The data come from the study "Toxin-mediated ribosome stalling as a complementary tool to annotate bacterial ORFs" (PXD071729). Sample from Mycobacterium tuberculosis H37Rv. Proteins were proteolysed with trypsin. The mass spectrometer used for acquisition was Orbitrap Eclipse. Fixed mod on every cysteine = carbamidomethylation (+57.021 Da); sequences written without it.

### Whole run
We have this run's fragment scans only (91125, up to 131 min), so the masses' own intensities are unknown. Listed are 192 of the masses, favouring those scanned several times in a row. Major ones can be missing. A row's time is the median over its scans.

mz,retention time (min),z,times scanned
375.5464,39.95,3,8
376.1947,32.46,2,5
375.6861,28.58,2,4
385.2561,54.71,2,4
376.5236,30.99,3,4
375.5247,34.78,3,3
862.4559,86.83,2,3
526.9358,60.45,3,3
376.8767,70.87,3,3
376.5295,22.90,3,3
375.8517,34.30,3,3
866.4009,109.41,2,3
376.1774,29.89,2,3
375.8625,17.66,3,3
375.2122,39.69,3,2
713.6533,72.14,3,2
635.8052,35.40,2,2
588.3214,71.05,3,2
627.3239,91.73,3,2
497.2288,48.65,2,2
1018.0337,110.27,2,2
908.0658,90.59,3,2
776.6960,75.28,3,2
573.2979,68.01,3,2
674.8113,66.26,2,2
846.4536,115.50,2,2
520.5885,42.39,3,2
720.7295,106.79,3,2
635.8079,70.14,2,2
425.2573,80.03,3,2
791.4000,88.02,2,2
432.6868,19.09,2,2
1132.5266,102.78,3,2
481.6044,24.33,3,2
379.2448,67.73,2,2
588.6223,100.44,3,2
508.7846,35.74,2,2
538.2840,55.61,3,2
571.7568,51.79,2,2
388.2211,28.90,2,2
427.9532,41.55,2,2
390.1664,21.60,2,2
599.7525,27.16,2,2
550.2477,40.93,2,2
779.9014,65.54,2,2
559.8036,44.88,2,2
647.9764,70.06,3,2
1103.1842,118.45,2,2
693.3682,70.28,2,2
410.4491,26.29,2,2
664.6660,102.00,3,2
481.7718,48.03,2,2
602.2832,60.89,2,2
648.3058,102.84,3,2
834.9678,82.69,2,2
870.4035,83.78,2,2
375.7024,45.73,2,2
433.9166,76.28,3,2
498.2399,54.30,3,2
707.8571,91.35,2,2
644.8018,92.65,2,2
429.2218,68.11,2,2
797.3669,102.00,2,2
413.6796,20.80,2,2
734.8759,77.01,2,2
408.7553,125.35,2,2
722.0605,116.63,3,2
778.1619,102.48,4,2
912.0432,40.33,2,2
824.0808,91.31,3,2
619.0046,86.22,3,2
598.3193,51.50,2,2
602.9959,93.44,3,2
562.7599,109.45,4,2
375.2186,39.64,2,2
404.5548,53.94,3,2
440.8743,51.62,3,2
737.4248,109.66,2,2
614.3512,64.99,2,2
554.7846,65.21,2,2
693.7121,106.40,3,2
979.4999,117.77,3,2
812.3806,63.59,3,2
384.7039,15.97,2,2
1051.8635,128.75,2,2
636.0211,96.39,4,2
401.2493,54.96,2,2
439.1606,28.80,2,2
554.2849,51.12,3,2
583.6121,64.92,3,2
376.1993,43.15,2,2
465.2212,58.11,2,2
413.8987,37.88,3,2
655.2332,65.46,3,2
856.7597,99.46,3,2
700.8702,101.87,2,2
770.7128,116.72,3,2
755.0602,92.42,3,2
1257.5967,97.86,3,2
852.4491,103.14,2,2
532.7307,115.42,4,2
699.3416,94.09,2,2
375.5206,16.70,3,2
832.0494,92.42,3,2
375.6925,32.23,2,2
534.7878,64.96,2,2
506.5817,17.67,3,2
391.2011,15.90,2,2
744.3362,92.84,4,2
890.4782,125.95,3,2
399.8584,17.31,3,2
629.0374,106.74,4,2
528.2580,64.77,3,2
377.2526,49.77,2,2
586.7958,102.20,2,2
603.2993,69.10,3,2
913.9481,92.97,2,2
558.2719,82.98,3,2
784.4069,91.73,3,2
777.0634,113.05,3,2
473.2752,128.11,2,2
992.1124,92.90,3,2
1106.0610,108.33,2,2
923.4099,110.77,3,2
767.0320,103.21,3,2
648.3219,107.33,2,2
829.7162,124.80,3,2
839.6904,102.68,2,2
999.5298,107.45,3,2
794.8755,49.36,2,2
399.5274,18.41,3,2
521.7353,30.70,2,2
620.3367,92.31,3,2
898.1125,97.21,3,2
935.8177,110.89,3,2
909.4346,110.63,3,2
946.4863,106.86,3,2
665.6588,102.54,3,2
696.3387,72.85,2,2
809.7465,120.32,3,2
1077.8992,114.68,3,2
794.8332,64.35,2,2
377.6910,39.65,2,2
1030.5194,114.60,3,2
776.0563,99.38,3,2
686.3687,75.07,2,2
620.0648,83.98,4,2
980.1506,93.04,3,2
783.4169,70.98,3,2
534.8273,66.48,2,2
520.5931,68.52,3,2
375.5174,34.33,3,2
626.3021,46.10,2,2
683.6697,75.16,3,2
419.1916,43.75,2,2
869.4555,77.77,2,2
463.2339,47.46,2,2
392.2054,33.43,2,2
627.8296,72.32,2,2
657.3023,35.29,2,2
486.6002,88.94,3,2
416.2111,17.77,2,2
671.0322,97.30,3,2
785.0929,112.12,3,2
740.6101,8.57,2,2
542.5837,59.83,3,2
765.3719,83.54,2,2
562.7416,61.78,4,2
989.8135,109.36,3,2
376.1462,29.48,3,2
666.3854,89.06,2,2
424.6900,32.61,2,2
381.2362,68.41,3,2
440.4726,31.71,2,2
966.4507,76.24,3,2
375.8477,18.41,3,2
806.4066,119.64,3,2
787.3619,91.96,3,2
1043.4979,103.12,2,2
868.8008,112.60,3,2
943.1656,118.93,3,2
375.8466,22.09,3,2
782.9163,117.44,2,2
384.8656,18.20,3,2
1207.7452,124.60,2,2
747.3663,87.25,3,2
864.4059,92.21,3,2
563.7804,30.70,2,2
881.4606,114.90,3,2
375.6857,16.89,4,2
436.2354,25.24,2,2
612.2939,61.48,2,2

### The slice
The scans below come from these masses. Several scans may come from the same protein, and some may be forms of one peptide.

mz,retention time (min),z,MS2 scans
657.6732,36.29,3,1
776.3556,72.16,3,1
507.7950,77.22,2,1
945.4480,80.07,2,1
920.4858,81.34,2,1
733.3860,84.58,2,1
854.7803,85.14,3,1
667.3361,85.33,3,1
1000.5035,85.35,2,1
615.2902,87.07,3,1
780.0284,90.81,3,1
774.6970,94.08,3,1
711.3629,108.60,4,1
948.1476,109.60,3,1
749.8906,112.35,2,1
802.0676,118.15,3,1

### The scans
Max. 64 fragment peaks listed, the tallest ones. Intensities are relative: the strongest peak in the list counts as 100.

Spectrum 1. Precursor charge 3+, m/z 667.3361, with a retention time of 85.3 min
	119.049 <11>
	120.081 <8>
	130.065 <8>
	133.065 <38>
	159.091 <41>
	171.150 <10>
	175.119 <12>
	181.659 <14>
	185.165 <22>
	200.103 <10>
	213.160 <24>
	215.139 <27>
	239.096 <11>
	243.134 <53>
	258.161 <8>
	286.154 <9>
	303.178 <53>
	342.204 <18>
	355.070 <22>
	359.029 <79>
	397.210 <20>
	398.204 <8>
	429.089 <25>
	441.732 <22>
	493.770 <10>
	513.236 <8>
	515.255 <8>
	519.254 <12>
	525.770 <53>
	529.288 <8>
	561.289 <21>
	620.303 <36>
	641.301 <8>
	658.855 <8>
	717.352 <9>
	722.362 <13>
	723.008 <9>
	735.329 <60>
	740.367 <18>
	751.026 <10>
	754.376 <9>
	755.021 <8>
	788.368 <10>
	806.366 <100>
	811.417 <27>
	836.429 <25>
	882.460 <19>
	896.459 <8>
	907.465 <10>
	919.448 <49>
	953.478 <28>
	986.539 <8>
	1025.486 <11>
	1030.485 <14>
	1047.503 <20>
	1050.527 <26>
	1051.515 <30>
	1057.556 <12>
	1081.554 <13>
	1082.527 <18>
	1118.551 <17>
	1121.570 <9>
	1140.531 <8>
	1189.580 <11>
What each peak is: 175.119 is y1, 303.178 is y2, 519.254 is y4, 620.303 is y5, 735.329 is y6, 806.366 is y7, 919.448 is y8, 1047.503 is y9, 1118.551 is y10, 1189.580 is y11, 243.134 is b2, 342.204 is b3, 811.417 is b8, 882.460 is b9, 1081.554 is b11, 286.154 is y2-NH3, 1030.485 is y9-NH3, 515.255 is y9-H2O^2, 215.139 is a2, 200.103 is AQ internal, 398.204 is PSAAA internal
Top candidate: LEVVDPSAAAQLADTTDQR
Est. probability: 99%

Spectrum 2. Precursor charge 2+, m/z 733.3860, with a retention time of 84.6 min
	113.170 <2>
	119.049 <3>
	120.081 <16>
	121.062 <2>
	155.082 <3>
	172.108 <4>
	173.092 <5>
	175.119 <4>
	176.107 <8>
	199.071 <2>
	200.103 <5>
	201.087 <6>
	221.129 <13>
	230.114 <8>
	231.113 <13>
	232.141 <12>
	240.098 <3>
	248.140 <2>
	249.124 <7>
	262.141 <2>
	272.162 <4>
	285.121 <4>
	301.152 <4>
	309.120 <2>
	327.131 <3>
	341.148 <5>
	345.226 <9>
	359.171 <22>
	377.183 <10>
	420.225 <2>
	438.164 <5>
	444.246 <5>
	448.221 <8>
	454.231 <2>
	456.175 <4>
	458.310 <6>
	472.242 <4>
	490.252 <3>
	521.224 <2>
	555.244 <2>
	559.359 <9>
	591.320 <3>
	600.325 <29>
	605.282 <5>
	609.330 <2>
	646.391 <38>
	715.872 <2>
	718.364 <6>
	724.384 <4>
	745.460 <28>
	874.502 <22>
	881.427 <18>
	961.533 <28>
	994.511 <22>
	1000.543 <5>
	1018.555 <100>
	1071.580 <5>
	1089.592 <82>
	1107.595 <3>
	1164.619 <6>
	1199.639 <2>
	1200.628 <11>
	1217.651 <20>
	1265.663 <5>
What each peak is: 175.119 is y1, 232.141 is y2, 345.226 is y3, 458.310 is y4, 559.359 is y5, 646.391 is y6, 745.460 is y7, 874.502 is y8, 961.533 is y9, 1018.555 is y10, 1089.592 is y11, 1217.651 is y12, 609.330 is y12^2, 249.124 is b2, 377.183 is b3, 448.221 is b4, 1000.543 is y10-H2O, 1071.580 is y11-H2O, 1199.639 is y12-H2O, 1200.628 is y12-NH3, 600.325 is y12-H2O^2, 231.113 is b2-H2O, 359.171 is b3-H2O, 221.129 is a2, 420.225 is a4, 724.384 is prec-H2O^2, 172.108 is QA-CO internal, 200.103 is QA internal, 230.114 is TQ internal, 301.152 is TQA internal, 120.081 is imm. F
Top candidate: FTQAGSEVSTLLGR
Est. probability: 99%
Likely co-fragmented peptide: AETGIIYIDEVDK, 2+, precursor 733.37. Ions: 201.087 is b2, 262.141 is y2, 472.242 is b5, 490.252 is y4, 605.282 is y5, 718.364 is y6, 881.427 is y7, 994.511 is y8, 1107.595 is y9, 1164.619 is y10, 1265.663 is y11

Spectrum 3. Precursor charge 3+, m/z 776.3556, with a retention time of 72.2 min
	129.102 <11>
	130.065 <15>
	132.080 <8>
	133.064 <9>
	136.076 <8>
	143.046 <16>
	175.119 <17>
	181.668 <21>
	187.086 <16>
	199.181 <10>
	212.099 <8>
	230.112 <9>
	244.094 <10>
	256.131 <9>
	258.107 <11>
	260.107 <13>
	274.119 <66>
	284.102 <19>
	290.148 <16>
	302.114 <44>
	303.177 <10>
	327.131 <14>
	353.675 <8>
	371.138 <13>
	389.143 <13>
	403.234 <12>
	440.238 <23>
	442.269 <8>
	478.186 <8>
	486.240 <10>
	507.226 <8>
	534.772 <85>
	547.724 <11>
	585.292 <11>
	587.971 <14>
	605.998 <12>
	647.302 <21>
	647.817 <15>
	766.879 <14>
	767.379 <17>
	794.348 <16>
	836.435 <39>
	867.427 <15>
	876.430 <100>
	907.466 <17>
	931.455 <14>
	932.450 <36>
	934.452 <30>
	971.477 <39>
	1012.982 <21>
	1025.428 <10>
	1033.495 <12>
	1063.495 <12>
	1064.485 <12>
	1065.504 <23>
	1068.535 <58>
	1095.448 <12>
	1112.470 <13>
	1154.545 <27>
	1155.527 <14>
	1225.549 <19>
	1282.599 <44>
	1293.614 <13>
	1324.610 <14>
What each peak is: 175.119 is y1, 303.177 is y2, 440.238 is y3, 836.435 is y7, 1154.545 is y10, 1282.599 is y12, 876.430 is y17^2, 1012.982 is y20^2, 302.114 is b2, 389.143 is b3, 867.427 is y17-H2O^2, 284.102 is b2-H2O, 371.138 is b3-H2O, 274.119 is a2, 256.131 is PGT internal
Top candidate: DWSADPGTTLGAGCTPAIDHQR with an M+1 precursor
Est. probability: 90%

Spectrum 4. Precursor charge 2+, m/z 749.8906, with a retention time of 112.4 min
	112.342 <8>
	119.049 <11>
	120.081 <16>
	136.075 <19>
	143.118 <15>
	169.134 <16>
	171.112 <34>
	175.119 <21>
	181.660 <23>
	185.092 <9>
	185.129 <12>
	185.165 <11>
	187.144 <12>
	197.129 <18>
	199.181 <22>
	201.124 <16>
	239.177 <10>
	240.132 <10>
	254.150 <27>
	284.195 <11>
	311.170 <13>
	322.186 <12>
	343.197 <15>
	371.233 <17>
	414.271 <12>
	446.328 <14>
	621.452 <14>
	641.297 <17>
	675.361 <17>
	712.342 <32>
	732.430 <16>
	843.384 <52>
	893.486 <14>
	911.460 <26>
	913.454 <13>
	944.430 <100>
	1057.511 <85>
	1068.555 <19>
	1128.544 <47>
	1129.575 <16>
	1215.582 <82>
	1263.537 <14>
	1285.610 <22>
What each peak is: 175.119 is y1, 322.186 is y2, 641.297 is y4, 712.342 is y5, 843.384 is y6, 944.430 is y7, 1057.511 is y8, 1128.544 is y9, 1215.582 is y10, 171.112 is b2, 284.195 is b3, 371.233 is b4, 143.118 is a2, 185.129 is AL internal, 201.124 is LS internal, 343.197 is ALSA internal, 120.081 is imm. F
Top candidate: VALSALTMAEW[Trp->Kynurenin]FR
Est. probability: 85%

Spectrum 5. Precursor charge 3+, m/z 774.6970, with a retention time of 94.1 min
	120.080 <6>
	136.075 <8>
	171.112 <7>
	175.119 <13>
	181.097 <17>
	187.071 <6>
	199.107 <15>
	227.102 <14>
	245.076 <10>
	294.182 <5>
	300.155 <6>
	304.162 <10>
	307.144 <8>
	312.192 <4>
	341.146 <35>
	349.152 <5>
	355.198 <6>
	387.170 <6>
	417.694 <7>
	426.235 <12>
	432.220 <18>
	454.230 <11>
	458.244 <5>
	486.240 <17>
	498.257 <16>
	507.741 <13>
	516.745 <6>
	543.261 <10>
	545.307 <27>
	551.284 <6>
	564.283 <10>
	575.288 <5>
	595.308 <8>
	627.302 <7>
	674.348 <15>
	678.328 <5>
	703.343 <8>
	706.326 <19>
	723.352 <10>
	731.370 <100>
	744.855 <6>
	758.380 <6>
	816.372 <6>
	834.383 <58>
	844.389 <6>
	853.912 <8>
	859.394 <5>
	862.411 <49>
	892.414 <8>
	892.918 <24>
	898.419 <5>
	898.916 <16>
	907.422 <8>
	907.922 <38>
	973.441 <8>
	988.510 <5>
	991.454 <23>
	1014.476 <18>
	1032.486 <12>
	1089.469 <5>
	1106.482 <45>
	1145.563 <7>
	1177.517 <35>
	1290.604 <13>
What each peak is: 175.119 is y1, 304.162 is y2, 432.220 is y3, 545.307 is y4, 674.348 is y5, 731.370 is y6, 862.411 is y7, 991.454 is y8, 1106.482 is y9, 1177.517 is y10, 1290.604 is y11, 744.855 is y13^2, 387.170 is b4, 486.240 is b5, 543.261 is b6, 706.326 is b7, 834.383 is b8, 1032.486 is b10, 1145.563 is b11, 973.441 is y8-H2O, 816.372 is b8-H2O, 1014.476 is b10-H2O, 458.244 is a5, 678.328 is a7, 171.112 is AV internal, 181.097 is PT-H2O internal, 187.071 is AD internal, 199.107 is PT internal, 245.076 is DE internal, 294.182 is PTL-H2O internal, 300.155 is LAD internal, 312.192 is PTL internal, 349.152 is GYQ internal, 355.198 is PSAV internal, 498.257 is PTLAD internal, 575.288 is PSAVGY internal, 627.302 is PTLADE internal, 136.075 is imm. Y
Top candidate: MPSAVGYQPTLADEMGELQER
Est. probability: 98%

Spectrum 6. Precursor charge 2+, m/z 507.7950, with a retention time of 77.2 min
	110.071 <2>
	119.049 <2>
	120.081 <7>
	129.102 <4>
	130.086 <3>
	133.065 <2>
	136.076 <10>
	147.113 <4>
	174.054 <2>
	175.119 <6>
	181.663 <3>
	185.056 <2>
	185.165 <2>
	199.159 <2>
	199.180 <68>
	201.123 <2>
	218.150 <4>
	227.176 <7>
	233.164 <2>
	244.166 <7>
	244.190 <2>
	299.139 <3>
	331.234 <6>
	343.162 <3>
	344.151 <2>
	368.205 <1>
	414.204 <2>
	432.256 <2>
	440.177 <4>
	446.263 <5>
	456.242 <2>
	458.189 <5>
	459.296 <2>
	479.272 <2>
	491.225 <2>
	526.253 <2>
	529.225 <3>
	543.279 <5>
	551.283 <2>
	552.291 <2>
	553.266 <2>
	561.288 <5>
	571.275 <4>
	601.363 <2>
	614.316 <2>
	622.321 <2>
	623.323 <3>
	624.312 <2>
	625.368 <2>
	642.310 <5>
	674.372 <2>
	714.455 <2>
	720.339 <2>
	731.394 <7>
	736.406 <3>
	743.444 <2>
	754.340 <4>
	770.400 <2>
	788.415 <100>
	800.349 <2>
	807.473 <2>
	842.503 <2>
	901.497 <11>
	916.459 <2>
What each peak is: 147.113 is y1, 218.150 is y2, 331.234 is y3, 446.263 is y4, 561.288 is y5, 674.372 is y6, 731.394 is y7, 788.415 is y8, 901.497 is y9, 227.176 is b2, 129.102 is y1-H2O, 130.086 is y1-NH3, 201.123 is y2-NH3, 543.279 is y5-H2O, 770.400 is y8-H2O, 199.180 is a2, 343.162 is GGLD internal
Top candidate: LIGGLDDLAK
Est. probability: 99%

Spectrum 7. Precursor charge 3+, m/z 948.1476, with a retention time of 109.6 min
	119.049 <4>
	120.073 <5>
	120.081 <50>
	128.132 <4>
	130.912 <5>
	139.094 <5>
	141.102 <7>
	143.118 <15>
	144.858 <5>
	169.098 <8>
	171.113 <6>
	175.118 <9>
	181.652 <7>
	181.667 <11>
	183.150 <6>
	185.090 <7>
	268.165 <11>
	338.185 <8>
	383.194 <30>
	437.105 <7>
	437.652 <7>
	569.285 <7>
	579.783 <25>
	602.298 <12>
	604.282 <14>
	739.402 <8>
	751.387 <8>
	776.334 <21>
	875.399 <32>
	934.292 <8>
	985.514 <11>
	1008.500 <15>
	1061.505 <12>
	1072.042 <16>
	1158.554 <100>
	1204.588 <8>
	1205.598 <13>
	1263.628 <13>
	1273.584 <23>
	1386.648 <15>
What each peak is: 175.118 is y1, 338.185 is y2, 604.282 is y4, 776.334 is y6, 875.399 is y7, 1061.505 is y9, 1158.554 is y10, 579.783 is y10^2, 1273.584 is y11, 1386.648 is y12, 1072.042 is y20^2, 171.113 is b2, 1205.598 is y23-H2O^2, 143.118 is a2, 141.102 is PA-CO internal, 169.098 is PA internal, 268.165 is PAV internal, 383.194 is PAVD internal, 120.081 is imm. F
Top candidate: GIFPAVDPLASSSTILDPSVVGDEHYR
Est. probability: 90%

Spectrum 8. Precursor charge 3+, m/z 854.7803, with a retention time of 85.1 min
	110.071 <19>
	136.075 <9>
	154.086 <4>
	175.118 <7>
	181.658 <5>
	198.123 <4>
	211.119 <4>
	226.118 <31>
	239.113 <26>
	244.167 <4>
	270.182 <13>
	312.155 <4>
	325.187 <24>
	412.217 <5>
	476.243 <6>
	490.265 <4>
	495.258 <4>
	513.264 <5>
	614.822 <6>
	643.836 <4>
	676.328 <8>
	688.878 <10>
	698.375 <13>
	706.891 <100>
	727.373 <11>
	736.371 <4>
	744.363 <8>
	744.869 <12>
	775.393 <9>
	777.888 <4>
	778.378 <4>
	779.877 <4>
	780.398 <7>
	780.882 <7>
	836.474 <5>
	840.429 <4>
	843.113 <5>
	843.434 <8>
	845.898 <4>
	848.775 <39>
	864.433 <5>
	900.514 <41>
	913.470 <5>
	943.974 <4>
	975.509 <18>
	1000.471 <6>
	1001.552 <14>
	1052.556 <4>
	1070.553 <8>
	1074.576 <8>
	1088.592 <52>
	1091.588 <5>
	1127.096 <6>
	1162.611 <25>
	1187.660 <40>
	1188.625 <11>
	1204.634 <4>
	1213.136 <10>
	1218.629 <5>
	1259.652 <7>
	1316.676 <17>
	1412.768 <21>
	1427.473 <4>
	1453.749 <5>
What each peak is: 175.118 is y1, 476.243 is y4, 676.328 is y6, 775.393 is y7, 975.509 is y9, 1074.576 is y10, 1188.625 is y11, 1259.652 is y12, 1316.676 is y13, 1453.749 is y14, 727.373 is y14^2, 777.888 is y15^2, 913.470 is y18^2, 1070.553 is y21^2, 1127.096 is y22^2, 1162.611 is y23^2, 1213.136 is y24^2, 239.113 is b2, 1204.634 is y24-NH3^2, 1091.588 is b11-H2O, 614.822 is b12-H2O^2, 736.371 is b15-NH3^2, 211.119 is a2, 848.775 is prec-H2O^3, 110.071 is imm. H
Top candidate: HTAINSLVTATHGANVSLVAETAER
Est. probability: 99%

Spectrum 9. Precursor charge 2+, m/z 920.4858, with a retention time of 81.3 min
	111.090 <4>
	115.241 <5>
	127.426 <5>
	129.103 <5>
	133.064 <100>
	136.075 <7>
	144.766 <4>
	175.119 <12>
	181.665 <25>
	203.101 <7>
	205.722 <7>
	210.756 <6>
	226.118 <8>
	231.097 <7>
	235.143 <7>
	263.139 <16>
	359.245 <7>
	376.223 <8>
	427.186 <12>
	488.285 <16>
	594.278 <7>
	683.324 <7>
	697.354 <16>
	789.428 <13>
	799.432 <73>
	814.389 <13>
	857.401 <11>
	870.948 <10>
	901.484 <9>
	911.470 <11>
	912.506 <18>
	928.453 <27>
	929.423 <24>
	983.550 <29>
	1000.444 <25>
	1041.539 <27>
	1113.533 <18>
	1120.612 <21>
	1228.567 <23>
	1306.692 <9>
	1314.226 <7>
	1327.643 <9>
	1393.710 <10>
What each peak is: 175.119 is y1, 359.245 is y3, 488.285 is y4, 799.432 is y7, 912.506 is y8, 983.550 is y9, 1120.612 is y10, 1306.692 is y12, 1393.710 is y13, 697.354 is y13^2, 789.428 is y15^2, 870.948 is y16^2, 263.139 is b2, 376.223 is b3, 857.401 is b8, 928.453 is b9, 1041.539 is b10, 235.143 is a2, 911.470 is prec-H2O^2, 136.075 is imm. Y
Top candidate: VYLASADHAIPVDEIAR
Est. probability: 99%
Likely co-fragmented peptide: TEAPDVDLADGNFYASR, 2+, precursor 920.92. Ions: 231.097 is b2, 814.389 is y7, 1000.444 is y9, 1113.533 is y10, 1228.567 is y11

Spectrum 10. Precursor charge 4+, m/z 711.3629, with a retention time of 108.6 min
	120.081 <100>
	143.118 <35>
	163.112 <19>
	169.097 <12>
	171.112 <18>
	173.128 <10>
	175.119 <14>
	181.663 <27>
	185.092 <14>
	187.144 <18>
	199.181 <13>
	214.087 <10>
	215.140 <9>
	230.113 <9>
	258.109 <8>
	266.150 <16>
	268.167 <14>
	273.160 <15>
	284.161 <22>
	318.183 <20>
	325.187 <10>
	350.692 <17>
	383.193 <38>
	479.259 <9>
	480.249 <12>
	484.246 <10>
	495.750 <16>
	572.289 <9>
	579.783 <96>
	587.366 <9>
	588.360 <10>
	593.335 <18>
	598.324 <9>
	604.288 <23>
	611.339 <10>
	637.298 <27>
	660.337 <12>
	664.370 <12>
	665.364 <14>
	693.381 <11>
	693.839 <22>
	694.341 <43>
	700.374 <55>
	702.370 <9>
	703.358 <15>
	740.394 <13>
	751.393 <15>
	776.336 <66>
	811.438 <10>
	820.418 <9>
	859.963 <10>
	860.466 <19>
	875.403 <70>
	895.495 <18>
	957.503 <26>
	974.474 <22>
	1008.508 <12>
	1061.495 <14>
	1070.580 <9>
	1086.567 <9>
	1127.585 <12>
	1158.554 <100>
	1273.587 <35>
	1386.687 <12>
The same neutral mass as scan 7, in a different charge state. The peaks in common include that scan's y1, y4, y6, y7, y9, y10, y10^2 and y11.
What each peak is: 175.119 is y1, 604.288 is y4, 776.336 is y6, 875.403 is y7, 974.474 is y8, 1061.495 is y9, 1158.554 is y10, 579.783 is y10^2, 1273.587 is y11, 637.298 is y11^2, 1386.687 is y12, 693.839 is y12^2, 171.112 is b2, 318.183 is b3, 700.374 is b7, 143.118 is a2, 169.097 is PA internal, 185.092 is PS internal, 187.144 is TI-CO internal, 215.140 is TI internal, 266.150 is PSV-H2O internal, 268.167 is PAV internal, 284.161 is PSV internal, 383.193 is PAVD internal, 480.249 is PAVDP internal, 593.335 is PAVDPL internal, 120.081 is imm. F
Top candidate: GIFPAVDPLASSSTILDPSVVGDEHYR
Est. probability: 90%

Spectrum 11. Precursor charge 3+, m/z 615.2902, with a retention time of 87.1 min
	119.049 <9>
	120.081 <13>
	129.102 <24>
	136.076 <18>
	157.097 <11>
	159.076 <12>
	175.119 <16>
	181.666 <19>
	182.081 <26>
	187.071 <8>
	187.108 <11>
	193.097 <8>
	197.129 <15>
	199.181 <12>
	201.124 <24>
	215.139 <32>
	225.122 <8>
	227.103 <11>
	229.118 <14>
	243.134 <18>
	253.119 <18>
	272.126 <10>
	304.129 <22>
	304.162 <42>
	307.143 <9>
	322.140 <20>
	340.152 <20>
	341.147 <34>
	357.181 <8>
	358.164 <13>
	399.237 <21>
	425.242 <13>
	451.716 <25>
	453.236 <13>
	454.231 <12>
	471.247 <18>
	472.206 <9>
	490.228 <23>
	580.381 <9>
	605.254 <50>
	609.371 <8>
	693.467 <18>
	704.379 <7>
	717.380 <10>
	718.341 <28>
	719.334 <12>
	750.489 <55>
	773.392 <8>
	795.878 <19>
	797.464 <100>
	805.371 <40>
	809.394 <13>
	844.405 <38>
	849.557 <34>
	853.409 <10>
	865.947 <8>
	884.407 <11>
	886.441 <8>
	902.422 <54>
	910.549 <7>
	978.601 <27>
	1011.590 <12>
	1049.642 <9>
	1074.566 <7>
What each peak is: 175.119 is y1, 304.162 is y2, 490.228 is y4, 605.254 is y5, 718.341 is y6, 805.371 is y7, 902.422 is y8, 451.716 is y8^2, 243.134 is b2, 358.164 is b3, 471.247 is b4, 884.407 is y8-H2O, 225.122 is b2-H2O, 340.152 is b3-H2O, 453.236 is b4-H2O, 215.139 is a2, 357.181 is LEN internal, 472.206 is LEND internal
Top candidate: EIDILENDPSLDADER
Est. probability: 99%

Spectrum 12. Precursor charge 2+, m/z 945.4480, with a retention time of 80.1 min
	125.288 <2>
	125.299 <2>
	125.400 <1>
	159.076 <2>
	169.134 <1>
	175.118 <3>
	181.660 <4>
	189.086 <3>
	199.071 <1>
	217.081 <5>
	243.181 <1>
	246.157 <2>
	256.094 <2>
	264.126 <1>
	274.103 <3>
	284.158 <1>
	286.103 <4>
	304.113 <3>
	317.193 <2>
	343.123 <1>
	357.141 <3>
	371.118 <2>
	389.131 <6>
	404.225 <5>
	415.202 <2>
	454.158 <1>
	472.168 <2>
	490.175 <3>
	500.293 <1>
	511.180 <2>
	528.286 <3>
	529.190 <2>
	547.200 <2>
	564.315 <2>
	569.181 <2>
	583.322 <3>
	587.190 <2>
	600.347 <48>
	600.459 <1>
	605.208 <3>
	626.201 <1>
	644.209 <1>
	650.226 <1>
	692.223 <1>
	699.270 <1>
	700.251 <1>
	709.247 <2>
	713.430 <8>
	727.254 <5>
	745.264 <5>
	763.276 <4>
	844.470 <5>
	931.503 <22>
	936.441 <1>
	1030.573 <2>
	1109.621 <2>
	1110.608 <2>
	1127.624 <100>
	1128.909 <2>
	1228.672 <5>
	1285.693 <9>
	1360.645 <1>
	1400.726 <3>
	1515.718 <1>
What each peak is: 175.118 is y1, 246.157 is y2, 317.193 is y3, 404.225 is y4, 600.347 is y6, 713.430 is y7, 844.470 is y8, 931.503 is y9, 1030.573 is y10, 1127.624 is y11, 564.315 is y11^2, 1228.672 is y12, 1285.693 is y13, 1400.726 is y14, 217.081 is b2, 304.113 is b3, 490.175 is b5, 605.208 is b6, 763.276 is b8, 583.322 is y6-NH3, 1109.621 is y11-H2O, 1110.608 is y11-NH3, 199.071 is b2-H2O, 286.103 is b3-H2O, 357.141 is b4-H2O, 472.168 is b5-H2O, 587.190 is b6-H2O, 644.209 is b7-H2O, 745.264 is b8-H2O, 189.086 is a2, 936.441 is prec-H2O^2, 159.076 is SA internal, 256.094 is SAD-H2O internal, 274.103 is SAD internal, 284.158 is PVS internal, 389.131 is SADD internal, 415.202 is PVSM internal, 528.286 is PVSMI internal
Top candidate: SESADDGTPVSMIPVSAAR
Est. probability: 99%

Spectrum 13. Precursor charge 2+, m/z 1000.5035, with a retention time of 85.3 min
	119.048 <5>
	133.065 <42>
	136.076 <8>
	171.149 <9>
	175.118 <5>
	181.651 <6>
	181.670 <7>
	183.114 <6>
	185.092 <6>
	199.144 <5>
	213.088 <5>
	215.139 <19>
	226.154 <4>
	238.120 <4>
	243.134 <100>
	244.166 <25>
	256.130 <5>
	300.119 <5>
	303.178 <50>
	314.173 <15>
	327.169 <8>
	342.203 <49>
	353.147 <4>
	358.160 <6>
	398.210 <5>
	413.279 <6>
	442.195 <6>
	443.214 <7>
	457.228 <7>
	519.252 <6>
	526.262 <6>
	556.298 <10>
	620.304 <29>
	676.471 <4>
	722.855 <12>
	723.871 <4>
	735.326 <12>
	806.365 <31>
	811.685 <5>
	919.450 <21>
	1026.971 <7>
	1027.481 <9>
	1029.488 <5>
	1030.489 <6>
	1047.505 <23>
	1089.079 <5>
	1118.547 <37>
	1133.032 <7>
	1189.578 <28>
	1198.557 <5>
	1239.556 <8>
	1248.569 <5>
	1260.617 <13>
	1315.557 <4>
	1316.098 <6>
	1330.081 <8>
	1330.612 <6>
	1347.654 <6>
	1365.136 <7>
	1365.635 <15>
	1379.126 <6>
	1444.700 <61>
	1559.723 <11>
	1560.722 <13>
Same neutral mass as scan 1, at another charge and at about the same time. The peaks in common include scan 1's y4, y5, y6, y7, y8, y9, y10 and y11.
What each peak is: 175.118 is y1, 303.178 is y2, 519.252 is y4, 620.304 is y5, 735.326 is y6, 806.365 is y7, 919.450 is y8, 1047.505 is y9, 1118.547 is y10, 1189.578 is y11, 1260.617 is y12, 1347.654 is y13, 1444.700 is y14, 722.855 is y14^2, 1559.723 is y15, 243.134 is b2, 342.203 is b3, 556.298 is b5, 1029.488 is y9-H2O, 1030.489 is y9-NH3, 1330.612 is y13-NH3, 215.139 is a2, 171.149 is VV-CO internal, 185.092 is PS internal, 199.144 is VV internal, 213.088 is DP internal, 238.120 is PSA-H2O internal, 256.130 is PSA internal, 300.119 is DPS internal, 314.173 is VVD internal, 327.169 is PSAA internal, 443.214 is EVVD internal, 526.262 is PSAAAQ internal, 1560.722 is y15 M+1
Top candidate: LEVVDPSAAAQLADTTDQR
Est. probability: 99%

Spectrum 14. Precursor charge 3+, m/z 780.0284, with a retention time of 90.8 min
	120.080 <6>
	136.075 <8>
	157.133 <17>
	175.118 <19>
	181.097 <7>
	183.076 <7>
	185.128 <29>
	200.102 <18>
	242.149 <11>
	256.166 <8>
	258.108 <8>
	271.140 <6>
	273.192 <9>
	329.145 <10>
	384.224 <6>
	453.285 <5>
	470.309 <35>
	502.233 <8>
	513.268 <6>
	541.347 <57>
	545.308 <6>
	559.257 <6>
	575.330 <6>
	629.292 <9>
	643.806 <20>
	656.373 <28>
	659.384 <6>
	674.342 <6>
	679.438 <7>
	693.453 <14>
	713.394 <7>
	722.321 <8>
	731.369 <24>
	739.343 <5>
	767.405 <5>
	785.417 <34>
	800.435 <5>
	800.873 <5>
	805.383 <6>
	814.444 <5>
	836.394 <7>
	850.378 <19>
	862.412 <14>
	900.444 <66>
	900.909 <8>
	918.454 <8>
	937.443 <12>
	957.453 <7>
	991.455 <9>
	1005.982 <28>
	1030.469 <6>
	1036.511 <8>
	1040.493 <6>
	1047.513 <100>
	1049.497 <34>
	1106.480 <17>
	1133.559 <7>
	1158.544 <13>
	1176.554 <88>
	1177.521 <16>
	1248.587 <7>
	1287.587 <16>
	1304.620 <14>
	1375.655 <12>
Against scan 5, this peptide measures about 15.99 Da heavier. Shared peaks include scan 5's y1, y4, y5, y6, y7, y8, y9 and y10. Moved by the same mass: scan 5's b5 to 502.233, b6 to 559.257, b7 to 722.321, b8 to 850.378.
What each peak is: 175.118 is y1, 545.308 is y4, 674.342 is y5, 731.369 is y6, 862.412 is y7, 991.455 is y8, 1106.480 is y9, 1177.521 is y10, 502.233 is b5, 559.257 is b6, 722.321 is b7, 850.378 is b8, 181.097 is b2-CH4SO, 1030.469 is b10-H2O, 136.075 is imm. Y
Top candidate: M[Oxidation]PSAVGYQPTLADEMGELQER
Est. probability: 99%
Likely co-fragmented peptide: LQSPLAEGSHADGSAIDDTWLR, 3+, precursor 780.38. Ions: 242.149 is b2, 575.330 is y4, 805.383 is y6, 1133.559 is y10, 1248.587 is y11

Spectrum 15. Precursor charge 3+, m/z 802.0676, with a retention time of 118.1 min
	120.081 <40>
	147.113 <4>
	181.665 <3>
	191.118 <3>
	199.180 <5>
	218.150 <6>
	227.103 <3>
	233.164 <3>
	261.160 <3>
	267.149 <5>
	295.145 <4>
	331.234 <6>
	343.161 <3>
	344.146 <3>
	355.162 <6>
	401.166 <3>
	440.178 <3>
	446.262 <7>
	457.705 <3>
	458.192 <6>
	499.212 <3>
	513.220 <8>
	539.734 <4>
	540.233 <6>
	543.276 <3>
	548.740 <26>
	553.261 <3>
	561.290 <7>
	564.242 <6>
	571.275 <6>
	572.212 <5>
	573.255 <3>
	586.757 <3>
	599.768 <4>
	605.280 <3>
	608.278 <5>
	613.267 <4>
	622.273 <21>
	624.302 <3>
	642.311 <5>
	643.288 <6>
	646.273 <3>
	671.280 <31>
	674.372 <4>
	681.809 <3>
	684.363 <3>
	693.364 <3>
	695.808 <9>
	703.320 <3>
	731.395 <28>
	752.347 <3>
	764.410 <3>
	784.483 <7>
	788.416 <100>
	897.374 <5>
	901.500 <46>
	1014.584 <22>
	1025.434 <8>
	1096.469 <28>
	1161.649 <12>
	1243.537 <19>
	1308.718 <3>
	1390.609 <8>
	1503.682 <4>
Relative to scan 6, the neutral mass is about 1389.61 Da heavier. Recurring here: that scan's y2, y3, y4, y5, y6, y7, y8 and y9.
What each peak is: 147.113 is y1, 218.150 is y2, 331.234 is y3, 446.262 is y4, 561.290 is y5, 674.372 is y6, 731.395 is y7, 788.416 is y8, 901.500 is y9, 1014.584 is y10, 1161.649 is y11, 1308.718 is y12, 572.212 is b5, 671.280 is b6, 897.374 is b8, 1025.434 is b9, 513.220 is b9^2, 1096.469 is b10, 548.740 is b10^2, 1243.537 is b11, 622.273 is b11^2, 1390.609 is b12, 695.808 is b12^2, 1503.682 is b13, 752.347 is b13^2, 543.276 is y5-H2O, 539.734 is b10-H2O^2, 613.267 is b11-H2O^2, 643.288 is a6, 227.103 is PE internal, 233.164 is FL-CO internal, 261.160 is FL internal, 267.149 is FF-CO internal, 295.145 is FF internal, 343.161 is GGLD internal, 344.146 is LDD internal, 355.162 is PEQ internal, 401.166 is GLDD internal, 120.081 is imm. F
Top candidate: GDFDHVPEQAFFLIGGLDDLAK
Est. probability: 99%

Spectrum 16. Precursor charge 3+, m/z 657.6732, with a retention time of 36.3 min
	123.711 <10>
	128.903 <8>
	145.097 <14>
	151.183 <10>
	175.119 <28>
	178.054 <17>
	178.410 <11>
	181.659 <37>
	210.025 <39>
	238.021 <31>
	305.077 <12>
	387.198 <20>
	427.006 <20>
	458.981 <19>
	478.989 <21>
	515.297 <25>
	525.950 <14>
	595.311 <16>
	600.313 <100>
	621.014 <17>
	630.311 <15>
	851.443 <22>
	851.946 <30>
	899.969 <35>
What each peak is: 175.119 is y1, 387.198 is y3, 515.297 is y4, 630.311 is y5, 851.443 is y15^2, 899.969 is y16^2, 600.313 is y16^3, 145.097 is a2, 851.946 is y15^2 M+1
Top candidate: TAPPARPPSTDHIDKPDR
Est. probability: 90%

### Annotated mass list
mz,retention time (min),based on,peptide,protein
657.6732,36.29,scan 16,TAPPARPPSTDHIDKPDR,espK
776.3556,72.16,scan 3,DWSADPGTTLGAGCTPAIDHQR with an M+1 precursor,eccE5
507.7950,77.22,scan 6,LIGGLDDLAK,atpD
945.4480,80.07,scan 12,SESADDGTPVSMIPVSAAR,espK
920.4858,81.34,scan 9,VYLASADHAIPVDEIAR,espK
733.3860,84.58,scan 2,FTQAGSEVSTLLGR,atpD
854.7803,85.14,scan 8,HTAINSLVTATHGANVSLVAETAER,espK
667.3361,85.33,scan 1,LEVVDPSAAAQLADTTDQR,espK
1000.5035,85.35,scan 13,LEVVDPSAAAQLADTTDQR,espK
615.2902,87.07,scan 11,EIDILENDPSLDADER,espK
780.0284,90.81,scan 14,M[Oxidation]PSAVGYQPTLADEMGELQER,atpD
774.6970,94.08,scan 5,MPSAVGYQPTLADEMGELQER,atpD
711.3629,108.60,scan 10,GIFPAVDPLASSSTILDPSVVGDEHYR,atpD
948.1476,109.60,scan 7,GIFPAVDPLASSSTILDPSVVGDEHYR,atpD
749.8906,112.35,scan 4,VALSALTMAEW[Trp->Kynurenin]FR,atpD
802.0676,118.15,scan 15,GDFDHVPEQAFFLIGGLDDLAK,atpD

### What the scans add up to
- Scans 1, 8, 9, 11, 12, 13 and 16: 6 peptides of ESX-1 secretion-associated protein EspK (espK, P9WJC1). These scans cover residues 119-159, 430-466, 542-558 and 617-635 of its 729 residues.
- Scans 2, 4, 5, 6, 7, 10, 14 and 15: 6 peptides of ATP synthase subunit beta (atpD, P9WPU5). These scans cover residues 241-253, 270-304, 352-378 and 456-477 of its 486 residues.